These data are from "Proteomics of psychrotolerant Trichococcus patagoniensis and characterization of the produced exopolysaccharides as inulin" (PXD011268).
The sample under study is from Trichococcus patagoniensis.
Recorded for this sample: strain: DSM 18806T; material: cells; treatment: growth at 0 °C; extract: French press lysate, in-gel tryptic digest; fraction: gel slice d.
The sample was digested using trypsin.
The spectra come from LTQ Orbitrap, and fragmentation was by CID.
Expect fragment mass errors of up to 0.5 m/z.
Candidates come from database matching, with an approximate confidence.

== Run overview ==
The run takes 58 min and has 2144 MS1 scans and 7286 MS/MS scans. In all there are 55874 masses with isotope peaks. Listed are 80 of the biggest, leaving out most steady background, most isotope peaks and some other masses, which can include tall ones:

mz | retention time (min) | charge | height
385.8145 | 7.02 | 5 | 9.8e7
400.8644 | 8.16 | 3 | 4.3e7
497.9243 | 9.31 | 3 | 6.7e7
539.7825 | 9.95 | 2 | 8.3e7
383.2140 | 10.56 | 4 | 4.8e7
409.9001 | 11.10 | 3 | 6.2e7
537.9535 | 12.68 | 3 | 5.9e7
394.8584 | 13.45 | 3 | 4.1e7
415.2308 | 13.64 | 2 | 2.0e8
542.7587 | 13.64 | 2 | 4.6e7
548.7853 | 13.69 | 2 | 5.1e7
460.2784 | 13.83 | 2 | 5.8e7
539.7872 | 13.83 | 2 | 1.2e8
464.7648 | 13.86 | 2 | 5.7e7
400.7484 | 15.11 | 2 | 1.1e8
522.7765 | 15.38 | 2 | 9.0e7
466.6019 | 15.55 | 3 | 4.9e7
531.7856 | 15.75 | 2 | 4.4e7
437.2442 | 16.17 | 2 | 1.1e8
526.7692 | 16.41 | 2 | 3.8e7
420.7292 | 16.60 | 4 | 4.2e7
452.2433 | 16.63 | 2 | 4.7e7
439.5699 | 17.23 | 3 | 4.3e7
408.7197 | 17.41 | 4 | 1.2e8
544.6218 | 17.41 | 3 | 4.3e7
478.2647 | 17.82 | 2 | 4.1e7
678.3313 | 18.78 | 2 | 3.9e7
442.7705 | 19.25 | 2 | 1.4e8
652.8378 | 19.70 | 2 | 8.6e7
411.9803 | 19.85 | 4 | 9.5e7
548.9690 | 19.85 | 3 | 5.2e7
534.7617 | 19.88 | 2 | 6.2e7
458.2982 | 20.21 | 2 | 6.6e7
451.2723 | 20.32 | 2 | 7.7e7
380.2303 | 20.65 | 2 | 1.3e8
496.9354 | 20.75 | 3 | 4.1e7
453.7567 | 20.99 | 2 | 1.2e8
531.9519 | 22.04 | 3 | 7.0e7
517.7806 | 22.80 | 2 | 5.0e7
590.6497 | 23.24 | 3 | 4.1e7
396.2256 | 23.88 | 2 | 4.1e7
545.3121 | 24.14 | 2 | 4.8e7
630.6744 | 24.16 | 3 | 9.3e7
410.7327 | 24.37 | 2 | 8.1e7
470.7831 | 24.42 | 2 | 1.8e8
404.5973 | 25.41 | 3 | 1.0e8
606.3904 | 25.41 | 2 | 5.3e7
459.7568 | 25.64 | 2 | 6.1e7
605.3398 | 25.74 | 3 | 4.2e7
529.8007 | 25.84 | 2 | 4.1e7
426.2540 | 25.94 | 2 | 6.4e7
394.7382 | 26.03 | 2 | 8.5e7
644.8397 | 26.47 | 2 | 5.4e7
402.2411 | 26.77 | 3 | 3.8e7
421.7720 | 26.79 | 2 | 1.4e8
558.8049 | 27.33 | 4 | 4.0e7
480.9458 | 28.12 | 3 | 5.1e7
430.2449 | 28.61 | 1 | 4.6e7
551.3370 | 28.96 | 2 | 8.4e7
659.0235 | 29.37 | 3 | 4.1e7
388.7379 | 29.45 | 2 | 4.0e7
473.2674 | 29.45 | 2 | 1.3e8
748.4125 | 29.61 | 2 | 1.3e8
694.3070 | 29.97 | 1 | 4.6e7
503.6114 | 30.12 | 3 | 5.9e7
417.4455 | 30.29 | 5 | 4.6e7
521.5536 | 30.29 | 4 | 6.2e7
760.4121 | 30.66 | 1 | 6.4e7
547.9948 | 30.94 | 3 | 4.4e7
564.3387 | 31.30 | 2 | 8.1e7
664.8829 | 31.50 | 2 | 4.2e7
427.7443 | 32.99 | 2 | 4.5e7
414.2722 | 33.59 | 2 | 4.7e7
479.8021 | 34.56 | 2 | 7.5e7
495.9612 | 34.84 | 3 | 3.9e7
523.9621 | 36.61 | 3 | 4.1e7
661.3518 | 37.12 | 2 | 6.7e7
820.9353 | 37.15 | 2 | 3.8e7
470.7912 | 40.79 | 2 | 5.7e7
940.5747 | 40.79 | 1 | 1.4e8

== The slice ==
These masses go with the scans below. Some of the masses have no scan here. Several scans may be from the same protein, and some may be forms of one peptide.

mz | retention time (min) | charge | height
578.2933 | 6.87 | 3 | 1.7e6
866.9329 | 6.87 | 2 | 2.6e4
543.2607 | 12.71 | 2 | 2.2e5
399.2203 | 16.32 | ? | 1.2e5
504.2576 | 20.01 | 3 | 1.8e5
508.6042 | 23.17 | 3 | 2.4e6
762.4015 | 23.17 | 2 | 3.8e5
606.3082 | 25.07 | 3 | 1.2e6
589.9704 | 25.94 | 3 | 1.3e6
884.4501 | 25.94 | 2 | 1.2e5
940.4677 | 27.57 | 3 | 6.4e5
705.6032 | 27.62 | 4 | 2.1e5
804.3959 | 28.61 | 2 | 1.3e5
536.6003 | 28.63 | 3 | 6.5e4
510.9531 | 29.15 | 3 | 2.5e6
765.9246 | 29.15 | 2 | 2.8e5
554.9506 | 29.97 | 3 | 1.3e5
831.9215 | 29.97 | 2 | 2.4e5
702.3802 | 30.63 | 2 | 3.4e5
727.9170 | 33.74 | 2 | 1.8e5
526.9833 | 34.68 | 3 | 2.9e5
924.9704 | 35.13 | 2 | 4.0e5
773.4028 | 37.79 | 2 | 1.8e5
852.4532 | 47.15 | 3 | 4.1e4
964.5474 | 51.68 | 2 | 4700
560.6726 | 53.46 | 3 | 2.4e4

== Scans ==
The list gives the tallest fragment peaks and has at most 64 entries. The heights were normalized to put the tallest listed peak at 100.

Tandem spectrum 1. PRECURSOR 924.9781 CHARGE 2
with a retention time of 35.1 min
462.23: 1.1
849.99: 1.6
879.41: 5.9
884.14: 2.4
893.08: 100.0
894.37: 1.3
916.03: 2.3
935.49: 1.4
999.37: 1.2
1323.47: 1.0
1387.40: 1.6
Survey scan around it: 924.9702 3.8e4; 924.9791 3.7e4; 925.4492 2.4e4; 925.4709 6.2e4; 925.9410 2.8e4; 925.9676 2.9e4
Peak labels: 999.37 b8; 1387.40 b11; 916.03 prec-H2O 2+
Assignment: M(ox)RLNIILEC(cam)VETGER, 60% / anything else, 40%
Protein: Large ribosomal subunit protein bL33 (rpmG, A0A2T5IQ46), if the peptide is right

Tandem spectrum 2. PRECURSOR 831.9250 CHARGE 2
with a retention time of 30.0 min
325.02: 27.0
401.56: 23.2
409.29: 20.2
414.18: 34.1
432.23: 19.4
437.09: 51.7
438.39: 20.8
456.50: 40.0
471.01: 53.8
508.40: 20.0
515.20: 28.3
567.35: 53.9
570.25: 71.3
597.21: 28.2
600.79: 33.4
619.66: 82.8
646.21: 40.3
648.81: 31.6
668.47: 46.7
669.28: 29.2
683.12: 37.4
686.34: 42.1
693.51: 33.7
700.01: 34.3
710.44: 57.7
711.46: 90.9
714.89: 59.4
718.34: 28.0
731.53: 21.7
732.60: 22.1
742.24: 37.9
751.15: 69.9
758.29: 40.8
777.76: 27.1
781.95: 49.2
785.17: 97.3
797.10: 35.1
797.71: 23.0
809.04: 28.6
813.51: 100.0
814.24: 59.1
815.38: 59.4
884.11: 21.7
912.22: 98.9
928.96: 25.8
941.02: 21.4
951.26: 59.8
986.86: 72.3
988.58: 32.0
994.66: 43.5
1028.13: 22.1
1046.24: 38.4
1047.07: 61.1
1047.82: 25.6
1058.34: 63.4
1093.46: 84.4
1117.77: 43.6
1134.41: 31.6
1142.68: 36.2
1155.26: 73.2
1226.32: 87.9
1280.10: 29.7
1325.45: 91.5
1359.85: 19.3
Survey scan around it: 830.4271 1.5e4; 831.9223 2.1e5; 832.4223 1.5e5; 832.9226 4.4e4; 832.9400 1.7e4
Peak labels: 437.09 y3; 751.15 y7; 1093.46 y10; 668.47 y12 2+; 570.25 b5; 797.10 b7; 912.22 b8; 1155.26 b11; 1226.32 b12; 1325.45 b13
Assignment: LVDEIVQDGGEAVYR, 99%
Protein: NADP-dependent 3-hydroxy acid dehydrogenase YdfG (C8U37_11238, A0A2T5IIW0)

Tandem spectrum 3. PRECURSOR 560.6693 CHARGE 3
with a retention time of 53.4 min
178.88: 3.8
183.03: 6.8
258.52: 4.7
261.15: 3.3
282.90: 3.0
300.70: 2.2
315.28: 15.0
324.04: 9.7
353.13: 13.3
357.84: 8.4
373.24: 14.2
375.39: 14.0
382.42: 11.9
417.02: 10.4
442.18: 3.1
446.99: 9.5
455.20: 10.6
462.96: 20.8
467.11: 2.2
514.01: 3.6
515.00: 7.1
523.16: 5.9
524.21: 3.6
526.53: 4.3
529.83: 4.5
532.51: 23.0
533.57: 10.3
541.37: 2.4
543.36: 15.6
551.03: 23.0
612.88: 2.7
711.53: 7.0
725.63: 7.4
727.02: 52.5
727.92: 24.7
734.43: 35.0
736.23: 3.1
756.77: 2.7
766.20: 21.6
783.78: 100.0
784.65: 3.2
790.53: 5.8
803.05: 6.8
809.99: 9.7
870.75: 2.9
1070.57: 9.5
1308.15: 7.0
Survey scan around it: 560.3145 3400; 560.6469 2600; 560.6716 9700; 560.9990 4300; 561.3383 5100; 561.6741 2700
Peak labels: no ion series assigned
Assignment: no reliable match

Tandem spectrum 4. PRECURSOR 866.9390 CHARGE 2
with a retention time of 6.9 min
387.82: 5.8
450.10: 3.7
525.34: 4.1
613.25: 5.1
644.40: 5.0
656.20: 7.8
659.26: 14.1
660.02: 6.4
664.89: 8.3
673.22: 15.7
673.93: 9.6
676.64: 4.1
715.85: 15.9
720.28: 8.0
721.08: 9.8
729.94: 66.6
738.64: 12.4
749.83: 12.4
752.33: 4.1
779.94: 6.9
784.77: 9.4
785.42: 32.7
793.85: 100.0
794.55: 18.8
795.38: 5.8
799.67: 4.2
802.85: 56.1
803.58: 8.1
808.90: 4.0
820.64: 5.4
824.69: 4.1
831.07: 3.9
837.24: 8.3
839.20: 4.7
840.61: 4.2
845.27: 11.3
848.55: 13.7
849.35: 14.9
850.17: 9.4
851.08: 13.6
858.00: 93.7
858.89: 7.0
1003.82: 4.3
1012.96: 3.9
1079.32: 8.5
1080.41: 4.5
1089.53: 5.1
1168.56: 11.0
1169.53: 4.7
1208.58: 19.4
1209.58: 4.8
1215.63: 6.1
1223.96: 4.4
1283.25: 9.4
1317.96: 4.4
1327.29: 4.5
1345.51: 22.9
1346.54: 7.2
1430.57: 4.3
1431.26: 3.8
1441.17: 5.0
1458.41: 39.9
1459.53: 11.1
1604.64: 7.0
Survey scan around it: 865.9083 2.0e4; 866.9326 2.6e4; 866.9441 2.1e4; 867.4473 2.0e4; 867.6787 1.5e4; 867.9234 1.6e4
Peak labels: 525.34 y4; 1168.56 y9; 1283.25 y10; 749.83 y12 2+; 785.42 y13 2+; 450.10 b4; 721.08 b6; 1079.32 b9; 1208.58 b10; 1345.51 b11; 673.22 b11 2+; 1458.41 b12; 729.94 b12 2+; 793.85 b13 2+; 1327.29 b11-H2O; 1430.57 a12; 858.00 prec-H2O 2+; 1080.41 b9 iso1; 1169.53 y9 iso1; 1209.58 b10 iso1; 1346.54 b11 iso1; 1459.53 b12 iso1
Assignment: YASKDRETQEHLQK, 99%
Protein: Membrane protein insertase YidC (yidC, A0A2T5IIH7)

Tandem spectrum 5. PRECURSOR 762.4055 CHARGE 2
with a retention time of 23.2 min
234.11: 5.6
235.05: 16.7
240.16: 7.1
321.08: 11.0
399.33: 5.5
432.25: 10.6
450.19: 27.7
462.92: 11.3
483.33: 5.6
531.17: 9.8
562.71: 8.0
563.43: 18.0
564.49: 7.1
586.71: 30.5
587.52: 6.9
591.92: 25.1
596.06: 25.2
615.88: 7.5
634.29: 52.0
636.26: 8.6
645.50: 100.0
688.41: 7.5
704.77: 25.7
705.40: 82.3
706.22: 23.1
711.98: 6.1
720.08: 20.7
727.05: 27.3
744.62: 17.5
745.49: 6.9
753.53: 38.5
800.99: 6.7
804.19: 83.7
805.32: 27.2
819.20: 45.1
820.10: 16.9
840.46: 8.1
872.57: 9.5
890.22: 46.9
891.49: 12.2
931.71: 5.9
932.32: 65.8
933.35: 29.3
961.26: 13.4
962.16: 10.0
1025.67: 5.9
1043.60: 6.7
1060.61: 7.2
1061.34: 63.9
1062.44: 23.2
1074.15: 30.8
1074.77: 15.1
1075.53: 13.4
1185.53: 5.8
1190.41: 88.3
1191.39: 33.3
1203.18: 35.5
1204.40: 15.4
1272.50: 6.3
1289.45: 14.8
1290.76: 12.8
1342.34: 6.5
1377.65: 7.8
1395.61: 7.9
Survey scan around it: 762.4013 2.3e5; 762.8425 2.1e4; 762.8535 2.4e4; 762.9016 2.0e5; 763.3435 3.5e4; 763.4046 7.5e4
Peak labels: 234.11 y2; 321.08 y3; 450.19 y4; 634.29 y6; 705.40 y7; 804.19 y8; 932.32 y9; 1061.34 y10; 531.17 y10 2+; 1190.41 y11; 596.06 y11 2+; 1289.45 y12; 727.05 y13 2+; 235.05 b2; 462.92 b4; 591.92 b5; 720.08 b6; 819.20 b7; 890.22 b8; 961.26 b9; 1074.15 b10; 1203.18 b11; 1377.65 b13; 636.26 y12-H2O 2+; 1185.53 b11-H2O; 645.50 y12 2+ or b12 2+; 753.53 prec-H2O 2+; 706.22 y7 iso1; 805.32 y8 iso1; 820.10 b7 iso1; 933.35 y9 iso1; 962.16 b9 iso1; 1062.44 y10 iso1; 1191.39 y11 iso1
Assignment: AYVEEKVAAIESSK, 99%
Protein: CarD family transcriptional regulator (C8U37_11287, A0A2T5IJ16)

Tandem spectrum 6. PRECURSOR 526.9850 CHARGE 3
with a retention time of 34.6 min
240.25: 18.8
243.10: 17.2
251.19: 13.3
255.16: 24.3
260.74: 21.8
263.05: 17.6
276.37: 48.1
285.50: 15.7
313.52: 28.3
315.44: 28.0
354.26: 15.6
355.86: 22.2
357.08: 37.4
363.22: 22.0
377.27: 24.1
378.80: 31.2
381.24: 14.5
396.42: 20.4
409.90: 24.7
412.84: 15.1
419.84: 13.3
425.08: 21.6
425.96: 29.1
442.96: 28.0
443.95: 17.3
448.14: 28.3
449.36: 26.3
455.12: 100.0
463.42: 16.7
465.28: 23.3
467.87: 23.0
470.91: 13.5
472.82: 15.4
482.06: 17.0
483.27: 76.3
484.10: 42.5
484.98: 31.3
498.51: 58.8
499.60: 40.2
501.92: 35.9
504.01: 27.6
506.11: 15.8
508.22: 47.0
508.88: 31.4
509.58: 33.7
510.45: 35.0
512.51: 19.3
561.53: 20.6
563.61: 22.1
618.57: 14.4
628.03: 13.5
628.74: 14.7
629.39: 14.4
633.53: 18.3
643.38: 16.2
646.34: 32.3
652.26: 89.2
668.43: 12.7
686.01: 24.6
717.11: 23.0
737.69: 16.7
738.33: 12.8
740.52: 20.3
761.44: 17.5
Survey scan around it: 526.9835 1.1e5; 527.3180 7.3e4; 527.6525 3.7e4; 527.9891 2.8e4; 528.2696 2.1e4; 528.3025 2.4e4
Peak labels: 276.37 y2; 633.53 y11 2+; 498.51 b5; 363.22 b7 2+; 482.06 b9 2+
Assignment: NKAAIIITHIIDTR, 35% / anything else, 65%
Protein: Nucleotide-binding universal stress UspA family protein (C8U37_101166, A0A2T5IR85), if the peptide is right

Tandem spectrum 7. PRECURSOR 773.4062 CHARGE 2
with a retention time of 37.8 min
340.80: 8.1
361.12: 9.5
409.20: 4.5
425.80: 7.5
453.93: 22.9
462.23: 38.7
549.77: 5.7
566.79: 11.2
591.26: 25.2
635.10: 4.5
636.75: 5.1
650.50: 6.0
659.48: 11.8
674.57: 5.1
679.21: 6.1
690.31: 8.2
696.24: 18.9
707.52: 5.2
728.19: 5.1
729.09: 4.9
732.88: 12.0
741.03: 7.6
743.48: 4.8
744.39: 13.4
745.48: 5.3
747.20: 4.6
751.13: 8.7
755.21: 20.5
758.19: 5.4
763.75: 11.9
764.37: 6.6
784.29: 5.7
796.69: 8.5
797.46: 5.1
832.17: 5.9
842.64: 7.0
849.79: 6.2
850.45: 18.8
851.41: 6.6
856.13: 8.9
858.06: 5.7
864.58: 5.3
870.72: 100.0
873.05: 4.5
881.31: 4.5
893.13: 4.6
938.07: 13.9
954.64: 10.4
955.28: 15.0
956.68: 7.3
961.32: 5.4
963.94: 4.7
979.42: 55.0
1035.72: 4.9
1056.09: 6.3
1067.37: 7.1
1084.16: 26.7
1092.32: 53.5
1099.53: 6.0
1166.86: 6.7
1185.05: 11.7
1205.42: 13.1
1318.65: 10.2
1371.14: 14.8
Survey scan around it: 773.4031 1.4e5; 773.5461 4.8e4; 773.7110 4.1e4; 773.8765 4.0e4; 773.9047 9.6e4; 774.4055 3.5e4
Peak labels: 361.12 y3; 462.23 y4; 591.26 y5; 690.31 y6; 850.45 y7; 979.42 y8; 1092.32 y9; 1205.42 y10; 1318.65 y11; 340.80 b3; 453.93 b4; 696.24 b6; 856.13 b7; 955.28 b8; 832.17 y7-H2O; 961.32 y8-H2O; 679.21 b6-NH3; 1067.37 b9-NH3; 764.37 prec-H2O 2+; 851.41 y7 iso1
Assignment: LNIILEC(cam)VETGER, 99%
Protein: Large ribosomal subunit protein bL33 (rpmG, A0A2T5IQ46)

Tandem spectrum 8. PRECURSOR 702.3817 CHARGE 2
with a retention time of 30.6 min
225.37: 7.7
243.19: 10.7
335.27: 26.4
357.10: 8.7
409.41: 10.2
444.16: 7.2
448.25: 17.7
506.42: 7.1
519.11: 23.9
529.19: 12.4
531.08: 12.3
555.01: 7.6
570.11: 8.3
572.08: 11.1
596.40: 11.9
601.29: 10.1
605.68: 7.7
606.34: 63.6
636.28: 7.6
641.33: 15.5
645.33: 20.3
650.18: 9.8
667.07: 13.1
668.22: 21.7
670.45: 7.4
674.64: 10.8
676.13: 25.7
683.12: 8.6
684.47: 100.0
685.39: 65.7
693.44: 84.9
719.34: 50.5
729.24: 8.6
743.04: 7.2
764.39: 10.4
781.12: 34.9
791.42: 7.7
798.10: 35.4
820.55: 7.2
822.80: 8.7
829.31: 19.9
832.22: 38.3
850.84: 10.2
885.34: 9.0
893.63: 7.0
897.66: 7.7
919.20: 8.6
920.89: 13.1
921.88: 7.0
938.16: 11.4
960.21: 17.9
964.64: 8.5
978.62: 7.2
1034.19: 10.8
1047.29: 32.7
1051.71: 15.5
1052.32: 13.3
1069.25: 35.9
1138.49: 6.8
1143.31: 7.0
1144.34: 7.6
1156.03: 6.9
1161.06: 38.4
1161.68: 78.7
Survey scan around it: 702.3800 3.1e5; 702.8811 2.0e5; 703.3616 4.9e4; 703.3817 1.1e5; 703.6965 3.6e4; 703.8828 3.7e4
Peak labels: 335.27 y3; 448.25 y4; 519.11 y5; 606.34 y6; 719.34 y7; 832.22 y8; 960.21 y9; 1047.29 y10; 1161.68 y11; 645.33 y12 2+; 243.19 b2; 357.10 b3; 444.16 b4; 572.08 b5; 798.10 b7; 885.34 b8; 1069.25 b10; 1143.31 y11-H2O; 636.28 y12-H2O 2+; 555.01 b5-NH3; 667.07 b6-H2O; 668.22 b6-NH3; 1052.32 b10-NH3; 1138.49 b11-H2O; 693.44 prec-H2O 2+
Assignment: NQNSQLLSALSTK, 99%
Protein: Acyl-CoA hydrolase (C8U37_103105, A0A2T5IPK1)

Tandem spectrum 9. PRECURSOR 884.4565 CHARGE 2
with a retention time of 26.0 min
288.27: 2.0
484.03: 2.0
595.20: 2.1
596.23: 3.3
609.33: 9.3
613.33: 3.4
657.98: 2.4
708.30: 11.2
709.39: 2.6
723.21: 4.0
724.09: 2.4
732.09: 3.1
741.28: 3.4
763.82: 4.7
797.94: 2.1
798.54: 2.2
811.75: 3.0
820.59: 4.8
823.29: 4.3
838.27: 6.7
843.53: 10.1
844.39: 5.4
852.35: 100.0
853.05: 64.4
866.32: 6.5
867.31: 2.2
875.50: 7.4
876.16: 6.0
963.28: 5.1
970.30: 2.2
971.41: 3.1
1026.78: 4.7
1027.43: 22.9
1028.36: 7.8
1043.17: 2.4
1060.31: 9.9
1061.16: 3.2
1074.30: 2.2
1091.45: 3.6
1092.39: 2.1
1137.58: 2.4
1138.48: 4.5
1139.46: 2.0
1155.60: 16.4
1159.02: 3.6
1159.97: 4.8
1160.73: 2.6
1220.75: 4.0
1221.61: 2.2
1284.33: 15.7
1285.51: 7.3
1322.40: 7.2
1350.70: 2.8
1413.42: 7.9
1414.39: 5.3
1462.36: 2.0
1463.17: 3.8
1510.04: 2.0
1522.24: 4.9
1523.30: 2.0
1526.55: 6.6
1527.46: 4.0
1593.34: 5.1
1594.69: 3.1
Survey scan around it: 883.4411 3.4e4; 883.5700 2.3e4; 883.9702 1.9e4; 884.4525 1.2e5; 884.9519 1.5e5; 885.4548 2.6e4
Peak labels: 609.33 y5; 708.30 y6; 823.29 y7; 970.30 y8; 1027.43 y9; 1155.60 y10; 1284.33 y11; 1413.42 y12; 1526.55 y13; 763.82 y13 2+; 484.03 b4; 613.33 b5; 741.28 b6; 1060.31 b9; 1322.40 b11; 1138.48 y10-NH3; 595.20 b5-H2O; 596.23 b5-NH3; 723.21 b6-H2O; 709.39 y6 iso1; 1028.36 y9 iso1; 1061.16 b9 iso1; 1139.46 y10-NH3 iso1; 1285.51 y11 iso1; 1414.39 y12 iso1; 1527.46 y13 iso1
Assignment: KILEEQGM(ox)DVYSLAR, 99%
Protein: Xanthine phosphoribosyltransferase (xpt, A0A2T5IRA1)

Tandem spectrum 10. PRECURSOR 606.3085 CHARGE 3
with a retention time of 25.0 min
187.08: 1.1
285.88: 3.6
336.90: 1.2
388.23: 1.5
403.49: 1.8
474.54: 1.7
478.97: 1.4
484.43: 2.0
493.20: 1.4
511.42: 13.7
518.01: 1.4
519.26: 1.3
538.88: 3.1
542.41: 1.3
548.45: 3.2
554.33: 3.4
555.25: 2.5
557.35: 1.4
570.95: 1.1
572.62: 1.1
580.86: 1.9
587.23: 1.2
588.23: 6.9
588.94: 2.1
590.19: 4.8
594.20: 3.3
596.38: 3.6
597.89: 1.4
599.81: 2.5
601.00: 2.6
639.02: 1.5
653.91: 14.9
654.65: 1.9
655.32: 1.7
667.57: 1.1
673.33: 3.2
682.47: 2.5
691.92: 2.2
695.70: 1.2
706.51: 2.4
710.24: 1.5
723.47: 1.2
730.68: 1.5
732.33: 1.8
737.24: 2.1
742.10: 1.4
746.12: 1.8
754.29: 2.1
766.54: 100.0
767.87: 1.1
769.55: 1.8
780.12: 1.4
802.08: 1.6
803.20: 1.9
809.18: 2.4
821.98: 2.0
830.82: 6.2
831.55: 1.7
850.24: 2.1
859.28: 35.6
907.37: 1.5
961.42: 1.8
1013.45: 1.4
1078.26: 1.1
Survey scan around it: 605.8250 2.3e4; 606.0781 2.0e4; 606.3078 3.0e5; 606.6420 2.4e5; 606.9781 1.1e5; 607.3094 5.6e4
Peak labels: 682.47 y5; 484.43 y8 2+; 653.91 y11 2+; 766.54 y13 2+; 830.82 y14 2+; 554.33 y14 3+; 859.28 y15 2+; 596.38 y10-H2O 2+; 821.98 y14-H2O 2+; 590.19 b6-H2O
Assignment: VGEPQPIEGLDESYRK, 99%
Protein: Type IV pilus assembly protein PilO (C8U37_102111, A0A2T5IQA6)

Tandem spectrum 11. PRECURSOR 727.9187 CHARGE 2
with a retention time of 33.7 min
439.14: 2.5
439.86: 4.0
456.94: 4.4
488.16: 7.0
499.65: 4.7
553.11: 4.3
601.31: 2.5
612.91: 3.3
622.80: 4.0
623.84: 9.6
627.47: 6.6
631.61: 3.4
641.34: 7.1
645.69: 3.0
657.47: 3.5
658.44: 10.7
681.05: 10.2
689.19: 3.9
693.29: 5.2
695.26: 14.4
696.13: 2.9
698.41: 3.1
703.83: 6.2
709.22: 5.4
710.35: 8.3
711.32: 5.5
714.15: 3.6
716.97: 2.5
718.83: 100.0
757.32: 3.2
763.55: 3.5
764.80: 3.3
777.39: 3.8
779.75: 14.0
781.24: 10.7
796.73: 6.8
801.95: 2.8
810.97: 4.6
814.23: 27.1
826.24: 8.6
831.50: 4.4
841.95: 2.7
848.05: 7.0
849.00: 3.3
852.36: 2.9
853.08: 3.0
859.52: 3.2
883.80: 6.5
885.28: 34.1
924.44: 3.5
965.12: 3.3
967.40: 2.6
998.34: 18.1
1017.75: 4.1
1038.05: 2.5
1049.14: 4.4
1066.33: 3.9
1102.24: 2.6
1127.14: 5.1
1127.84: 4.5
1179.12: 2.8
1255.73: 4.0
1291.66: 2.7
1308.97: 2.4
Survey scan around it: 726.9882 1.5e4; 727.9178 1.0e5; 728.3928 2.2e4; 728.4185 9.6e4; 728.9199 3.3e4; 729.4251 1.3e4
Peak labels: 488.16 y4; 601.31 y5; 658.44 y6; 757.32 y7; 814.23 y8; 885.28 y9; 998.34 y10; 456.94 b5; 967.40 b11; 1066.33 b12; 439.14 b5-H2O; 439.86 b5-NH3; 553.11 b6-NH3; 681.05 b8-NH3; 1291.66 b14-NH3; 826.24 a10; 718.83 prec-H2O 2+
Assignment: QAGAEIAGVGIVIEK, 99%
Protein: Xanthine phosphoribosyltransferase (xpt, A0A2T5IRA1)

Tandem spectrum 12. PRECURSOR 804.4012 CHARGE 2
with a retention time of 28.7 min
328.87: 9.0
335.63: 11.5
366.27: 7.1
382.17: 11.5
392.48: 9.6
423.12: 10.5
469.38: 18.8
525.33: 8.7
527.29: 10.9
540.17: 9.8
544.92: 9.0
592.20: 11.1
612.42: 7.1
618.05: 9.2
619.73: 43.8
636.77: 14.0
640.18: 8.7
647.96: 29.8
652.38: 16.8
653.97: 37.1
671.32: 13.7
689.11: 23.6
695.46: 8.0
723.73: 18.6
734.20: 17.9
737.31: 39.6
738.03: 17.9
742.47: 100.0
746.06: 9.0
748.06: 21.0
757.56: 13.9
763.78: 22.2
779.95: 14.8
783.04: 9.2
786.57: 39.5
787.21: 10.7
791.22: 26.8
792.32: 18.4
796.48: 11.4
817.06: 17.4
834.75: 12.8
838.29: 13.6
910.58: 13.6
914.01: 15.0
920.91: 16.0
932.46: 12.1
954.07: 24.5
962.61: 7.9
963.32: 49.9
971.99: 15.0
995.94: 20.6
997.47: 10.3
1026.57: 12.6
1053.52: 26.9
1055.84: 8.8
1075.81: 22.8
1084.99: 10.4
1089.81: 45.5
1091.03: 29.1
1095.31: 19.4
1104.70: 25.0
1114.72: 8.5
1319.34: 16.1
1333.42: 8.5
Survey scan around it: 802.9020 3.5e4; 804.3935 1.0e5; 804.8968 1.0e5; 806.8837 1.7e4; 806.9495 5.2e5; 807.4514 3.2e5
Peak labels: 734.20 y6; 791.22 y7; 954.07 y8; 640.18 y11 2+; 328.87 b3; 653.97 b6; 817.06 b7; 527.29 y9 2+ or a5
Assignment: VNDLIVYGNEGVC(cam)R, 90%
Protein: CarD family transcriptional regulator (C8U37_11287, A0A2T5IJ16)

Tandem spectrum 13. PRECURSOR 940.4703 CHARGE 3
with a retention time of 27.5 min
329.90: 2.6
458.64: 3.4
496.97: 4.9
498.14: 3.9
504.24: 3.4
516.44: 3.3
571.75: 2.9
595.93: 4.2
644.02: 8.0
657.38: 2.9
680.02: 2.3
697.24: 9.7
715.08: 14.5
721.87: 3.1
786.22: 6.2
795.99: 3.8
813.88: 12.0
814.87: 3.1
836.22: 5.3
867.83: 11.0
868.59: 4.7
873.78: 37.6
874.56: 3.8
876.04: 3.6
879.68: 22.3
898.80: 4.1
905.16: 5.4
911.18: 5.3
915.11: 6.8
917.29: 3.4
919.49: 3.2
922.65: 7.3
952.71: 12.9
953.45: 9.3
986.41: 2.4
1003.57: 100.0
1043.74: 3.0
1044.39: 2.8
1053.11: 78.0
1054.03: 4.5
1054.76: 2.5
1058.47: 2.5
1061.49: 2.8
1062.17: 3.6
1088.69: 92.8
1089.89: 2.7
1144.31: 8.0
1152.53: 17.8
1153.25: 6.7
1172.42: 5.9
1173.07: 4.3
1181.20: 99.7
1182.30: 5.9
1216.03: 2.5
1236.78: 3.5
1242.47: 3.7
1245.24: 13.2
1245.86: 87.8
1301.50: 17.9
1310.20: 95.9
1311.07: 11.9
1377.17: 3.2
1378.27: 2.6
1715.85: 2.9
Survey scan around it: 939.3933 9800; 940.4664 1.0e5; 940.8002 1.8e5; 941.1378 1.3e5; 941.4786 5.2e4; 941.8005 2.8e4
Peak labels: 986.41 y10; 571.75 y11 2+; 657.38 y13 2+; 721.87 y14 2+; 879.68 y17 2+; 952.71 y18 2+; 1003.57 y19 2+; 1053.11 y20 2+; 1088.69 y21 2+; 1152.53 y22 2+; 1181.20 y23 2+; 1245.86 y24 2+; 1310.20 y25 2+; 873.78 y25 3+; 329.90 b3; 644.02 b6; 715.08 b7; 915.11 b9; 1062.17 b10; 917.29 b17 2+; 1058.47 b20 2+; 1144.31 b22 2+; 1301.50 b25 2+; 867.83 y25-H2O 3+; 697.24 b7-H2O
Assignment: SLEEGQAVTFSVEEGNRGPQATNVTKA, 99%
Protein: Putative cold-shock DNA-binding protein (C8U37_13018, A0A2T5I8W5)

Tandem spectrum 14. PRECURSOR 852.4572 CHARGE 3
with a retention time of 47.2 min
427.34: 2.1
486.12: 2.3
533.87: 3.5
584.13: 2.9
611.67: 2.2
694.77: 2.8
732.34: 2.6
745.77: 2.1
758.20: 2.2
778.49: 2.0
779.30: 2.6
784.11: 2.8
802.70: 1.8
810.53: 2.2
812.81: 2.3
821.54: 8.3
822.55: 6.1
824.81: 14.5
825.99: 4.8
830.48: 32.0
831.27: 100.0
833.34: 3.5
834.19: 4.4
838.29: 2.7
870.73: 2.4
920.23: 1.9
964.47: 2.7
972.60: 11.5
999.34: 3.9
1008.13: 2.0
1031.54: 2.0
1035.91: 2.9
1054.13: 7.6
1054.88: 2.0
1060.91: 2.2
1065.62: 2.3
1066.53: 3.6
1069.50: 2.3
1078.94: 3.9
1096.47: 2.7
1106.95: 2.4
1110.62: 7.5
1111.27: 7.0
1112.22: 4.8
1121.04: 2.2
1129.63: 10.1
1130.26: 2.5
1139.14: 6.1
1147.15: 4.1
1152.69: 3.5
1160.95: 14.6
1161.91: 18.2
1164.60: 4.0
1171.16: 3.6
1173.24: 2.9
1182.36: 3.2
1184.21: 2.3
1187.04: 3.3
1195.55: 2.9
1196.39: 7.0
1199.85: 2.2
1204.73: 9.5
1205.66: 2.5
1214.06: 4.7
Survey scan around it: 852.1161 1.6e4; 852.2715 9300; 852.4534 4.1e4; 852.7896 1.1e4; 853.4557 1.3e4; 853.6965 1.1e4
Peak labels: 1066.53 y9; 778.49 y13 2+; 972.60 b16 2+; 1110.62 b18 2+; 1160.95 b19 2+
Assignment: M(ox)RLNIILEC(cam)VETGERLYLTSK picked at isotope +1, 99%
Protein: Large ribosomal subunit protein bL33 (rpmG, A0A2T5IQ46)

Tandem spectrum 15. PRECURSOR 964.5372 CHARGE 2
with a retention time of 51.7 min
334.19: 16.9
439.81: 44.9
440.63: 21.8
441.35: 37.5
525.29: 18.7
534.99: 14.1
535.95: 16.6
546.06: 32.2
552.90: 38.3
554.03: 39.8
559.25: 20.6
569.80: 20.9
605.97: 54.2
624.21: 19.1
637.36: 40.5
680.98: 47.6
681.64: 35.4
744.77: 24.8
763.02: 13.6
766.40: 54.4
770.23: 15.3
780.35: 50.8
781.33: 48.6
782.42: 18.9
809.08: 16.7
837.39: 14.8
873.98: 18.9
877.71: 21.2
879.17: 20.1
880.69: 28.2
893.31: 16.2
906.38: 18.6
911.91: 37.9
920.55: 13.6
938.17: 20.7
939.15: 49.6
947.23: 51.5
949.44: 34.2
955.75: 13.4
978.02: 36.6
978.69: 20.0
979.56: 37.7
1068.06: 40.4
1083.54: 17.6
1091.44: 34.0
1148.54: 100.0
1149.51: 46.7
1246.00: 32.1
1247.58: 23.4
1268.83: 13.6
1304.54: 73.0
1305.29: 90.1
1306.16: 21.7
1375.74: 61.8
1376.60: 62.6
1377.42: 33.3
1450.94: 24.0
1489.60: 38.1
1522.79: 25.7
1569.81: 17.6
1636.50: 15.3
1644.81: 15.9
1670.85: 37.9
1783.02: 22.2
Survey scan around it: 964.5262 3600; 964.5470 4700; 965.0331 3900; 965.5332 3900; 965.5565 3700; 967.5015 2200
Peak labels: 637.36 y5; 766.40 y6; 879.17 y7; 978.69 y8; 1091.44 y9; 1148.54 y10; 1247.58 y11; 1304.54 y12; 1375.74 y13; 624.21 b7; 780.35 b9; 837.39 b10; 534.99 b6-H2O; 525.29 a6; 744.77 y14 2+ or b16-H2O 2+; 955.75 prec-H2O 2+; 1149.51 y10 iso1; 1376.60 y13 iso1
Assignment: (pyro)-QAGAEIAGVGIVIEKSFQK, 99%
Protein: Xanthine phosphoribosyltransferase (xpt, A0A2T5IRA1)

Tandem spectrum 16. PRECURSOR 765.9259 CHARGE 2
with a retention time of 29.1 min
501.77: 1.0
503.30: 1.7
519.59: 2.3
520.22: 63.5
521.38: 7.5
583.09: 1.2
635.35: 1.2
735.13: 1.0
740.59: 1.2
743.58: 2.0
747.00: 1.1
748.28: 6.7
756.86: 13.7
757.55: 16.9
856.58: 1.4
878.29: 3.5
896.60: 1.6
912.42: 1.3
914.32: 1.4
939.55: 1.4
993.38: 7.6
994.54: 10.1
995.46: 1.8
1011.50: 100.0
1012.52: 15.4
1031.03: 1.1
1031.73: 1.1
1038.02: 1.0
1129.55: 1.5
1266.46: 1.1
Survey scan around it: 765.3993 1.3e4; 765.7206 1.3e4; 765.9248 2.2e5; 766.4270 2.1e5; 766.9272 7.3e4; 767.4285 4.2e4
Peak labels: 520.22 y4; 878.29 y7; 1011.50 b10; 993.38 b10-H2O; 994.54 b10-NH3; 756.86 prec-H2O 2+; 521.38 y4 iso1; 995.46 b10-NH3 iso1; 1012.52 b10 iso1
Assignment: QVLAAGISRDPFTR, 90%
Protein: S-ribosylhomocysteine lyase (luxS, A0A2T5IN07)

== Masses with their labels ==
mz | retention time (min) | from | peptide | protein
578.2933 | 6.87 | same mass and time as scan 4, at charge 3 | YASKDRETQEHLQK | yidC
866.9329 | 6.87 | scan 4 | YASKDRETQEHLQK | yidC
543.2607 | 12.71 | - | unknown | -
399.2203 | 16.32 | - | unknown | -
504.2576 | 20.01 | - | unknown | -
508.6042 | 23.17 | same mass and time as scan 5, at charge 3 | AYVEEKVAAIESSK | CarD family transcriptional regulator (A0A2T5IJ16)
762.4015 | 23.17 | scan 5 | AYVEEKVAAIESSK | CarD family transcriptional regulator (A0A2T5IJ16)
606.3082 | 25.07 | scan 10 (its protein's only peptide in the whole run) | VGEPQPIEGLDESYRK | Type IV pilus assembly protein PilO (A0A2T5IQA6) (rests on one peptide)
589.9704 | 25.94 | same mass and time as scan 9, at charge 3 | KILEEQGM(ox)DVYSLAR | xpt
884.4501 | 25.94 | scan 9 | KILEEQGM(ox)DVYSLAR | xpt
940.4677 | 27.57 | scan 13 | SLEEGQAVTFSVEEGNRGPQATNVTKA | Putative cold-shock DNA-binding protein (A0A2T5I8W5)
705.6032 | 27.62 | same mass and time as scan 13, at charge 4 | SLEEGQAVTFSVEEGNRGPQATNVTKA | Putative cold-shock DNA-binding protein (A0A2T5I8W5)
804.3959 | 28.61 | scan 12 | VNDLIVYGNEGVC(cam)R | CarD family transcriptional regulator (A0A2T5IJ16)
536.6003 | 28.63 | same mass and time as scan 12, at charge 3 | VNDLIVYGNEGVC(cam)R | CarD family transcriptional regulator (A0A2T5IJ16)
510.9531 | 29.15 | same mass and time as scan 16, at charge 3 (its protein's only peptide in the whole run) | QVLAAGISRDPFTR | luxS (rests on one peptide)
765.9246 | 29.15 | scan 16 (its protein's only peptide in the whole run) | QVLAAGISRDPFTR | luxS (rests on one peptide)
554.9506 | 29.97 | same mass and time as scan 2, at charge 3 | LVDEIVQDGGEAVYR | NADP-dependent 3-hydroxy acid dehydrogenase YdfG (A0A2T5IIW0)
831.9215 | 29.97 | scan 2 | LVDEIVQDGGEAVYR | NADP-dependent 3-hydroxy acid dehydrogenase YdfG (A0A2T5IIW0)
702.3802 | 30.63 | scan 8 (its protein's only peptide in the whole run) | NQNSQLLSALSTK | Acyl-CoA hydrolase (A0A2T5IPK1) (rests on one peptide)
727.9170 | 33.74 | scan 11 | QAGAEIAGVGIVIEK | xpt
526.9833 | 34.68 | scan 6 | NKAAIIITHIIDTR (only a guess) | Nucleotide-binding universal stress UspA family protein (A0A2T5IR85), if the peptide is right
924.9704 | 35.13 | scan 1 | M(ox)RLNIILEC(cam)VETGER (uncertain) | rpmG, if the peptide is right
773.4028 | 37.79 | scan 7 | LNIILEC(cam)VETGER | rpmG
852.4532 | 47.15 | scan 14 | M(ox)RLNIILEC(cam)VETGERLYLTSK picked at isotope +1 | rpmG
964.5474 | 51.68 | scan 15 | (pyro)-QAGAEIAGVGIVIEKSFQK | xpt
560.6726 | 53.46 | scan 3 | unknown | -

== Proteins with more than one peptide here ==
- Scans 5 and 12: 2 peptides of CarD family transcriptional regulator (C8U37_11287, A0A2T5IJ16). These scans cover residues 4-17 and 157-170 of its 170 residues.
- Scans 7 and 14: 2 peptides of Large ribosomal subunit protein bL33 (rpmG, A0A2T5IQ46). These scans cover residues 1-21 of its 49 residues. Scan 1 may belong here too.
- Scans 9, 11 and 15: 3 peptides of Xanthine phosphoribosyltransferase (xpt, A0A2T5IRA1). These scans cover residues 142-160 and 163-177 of its 191 residues.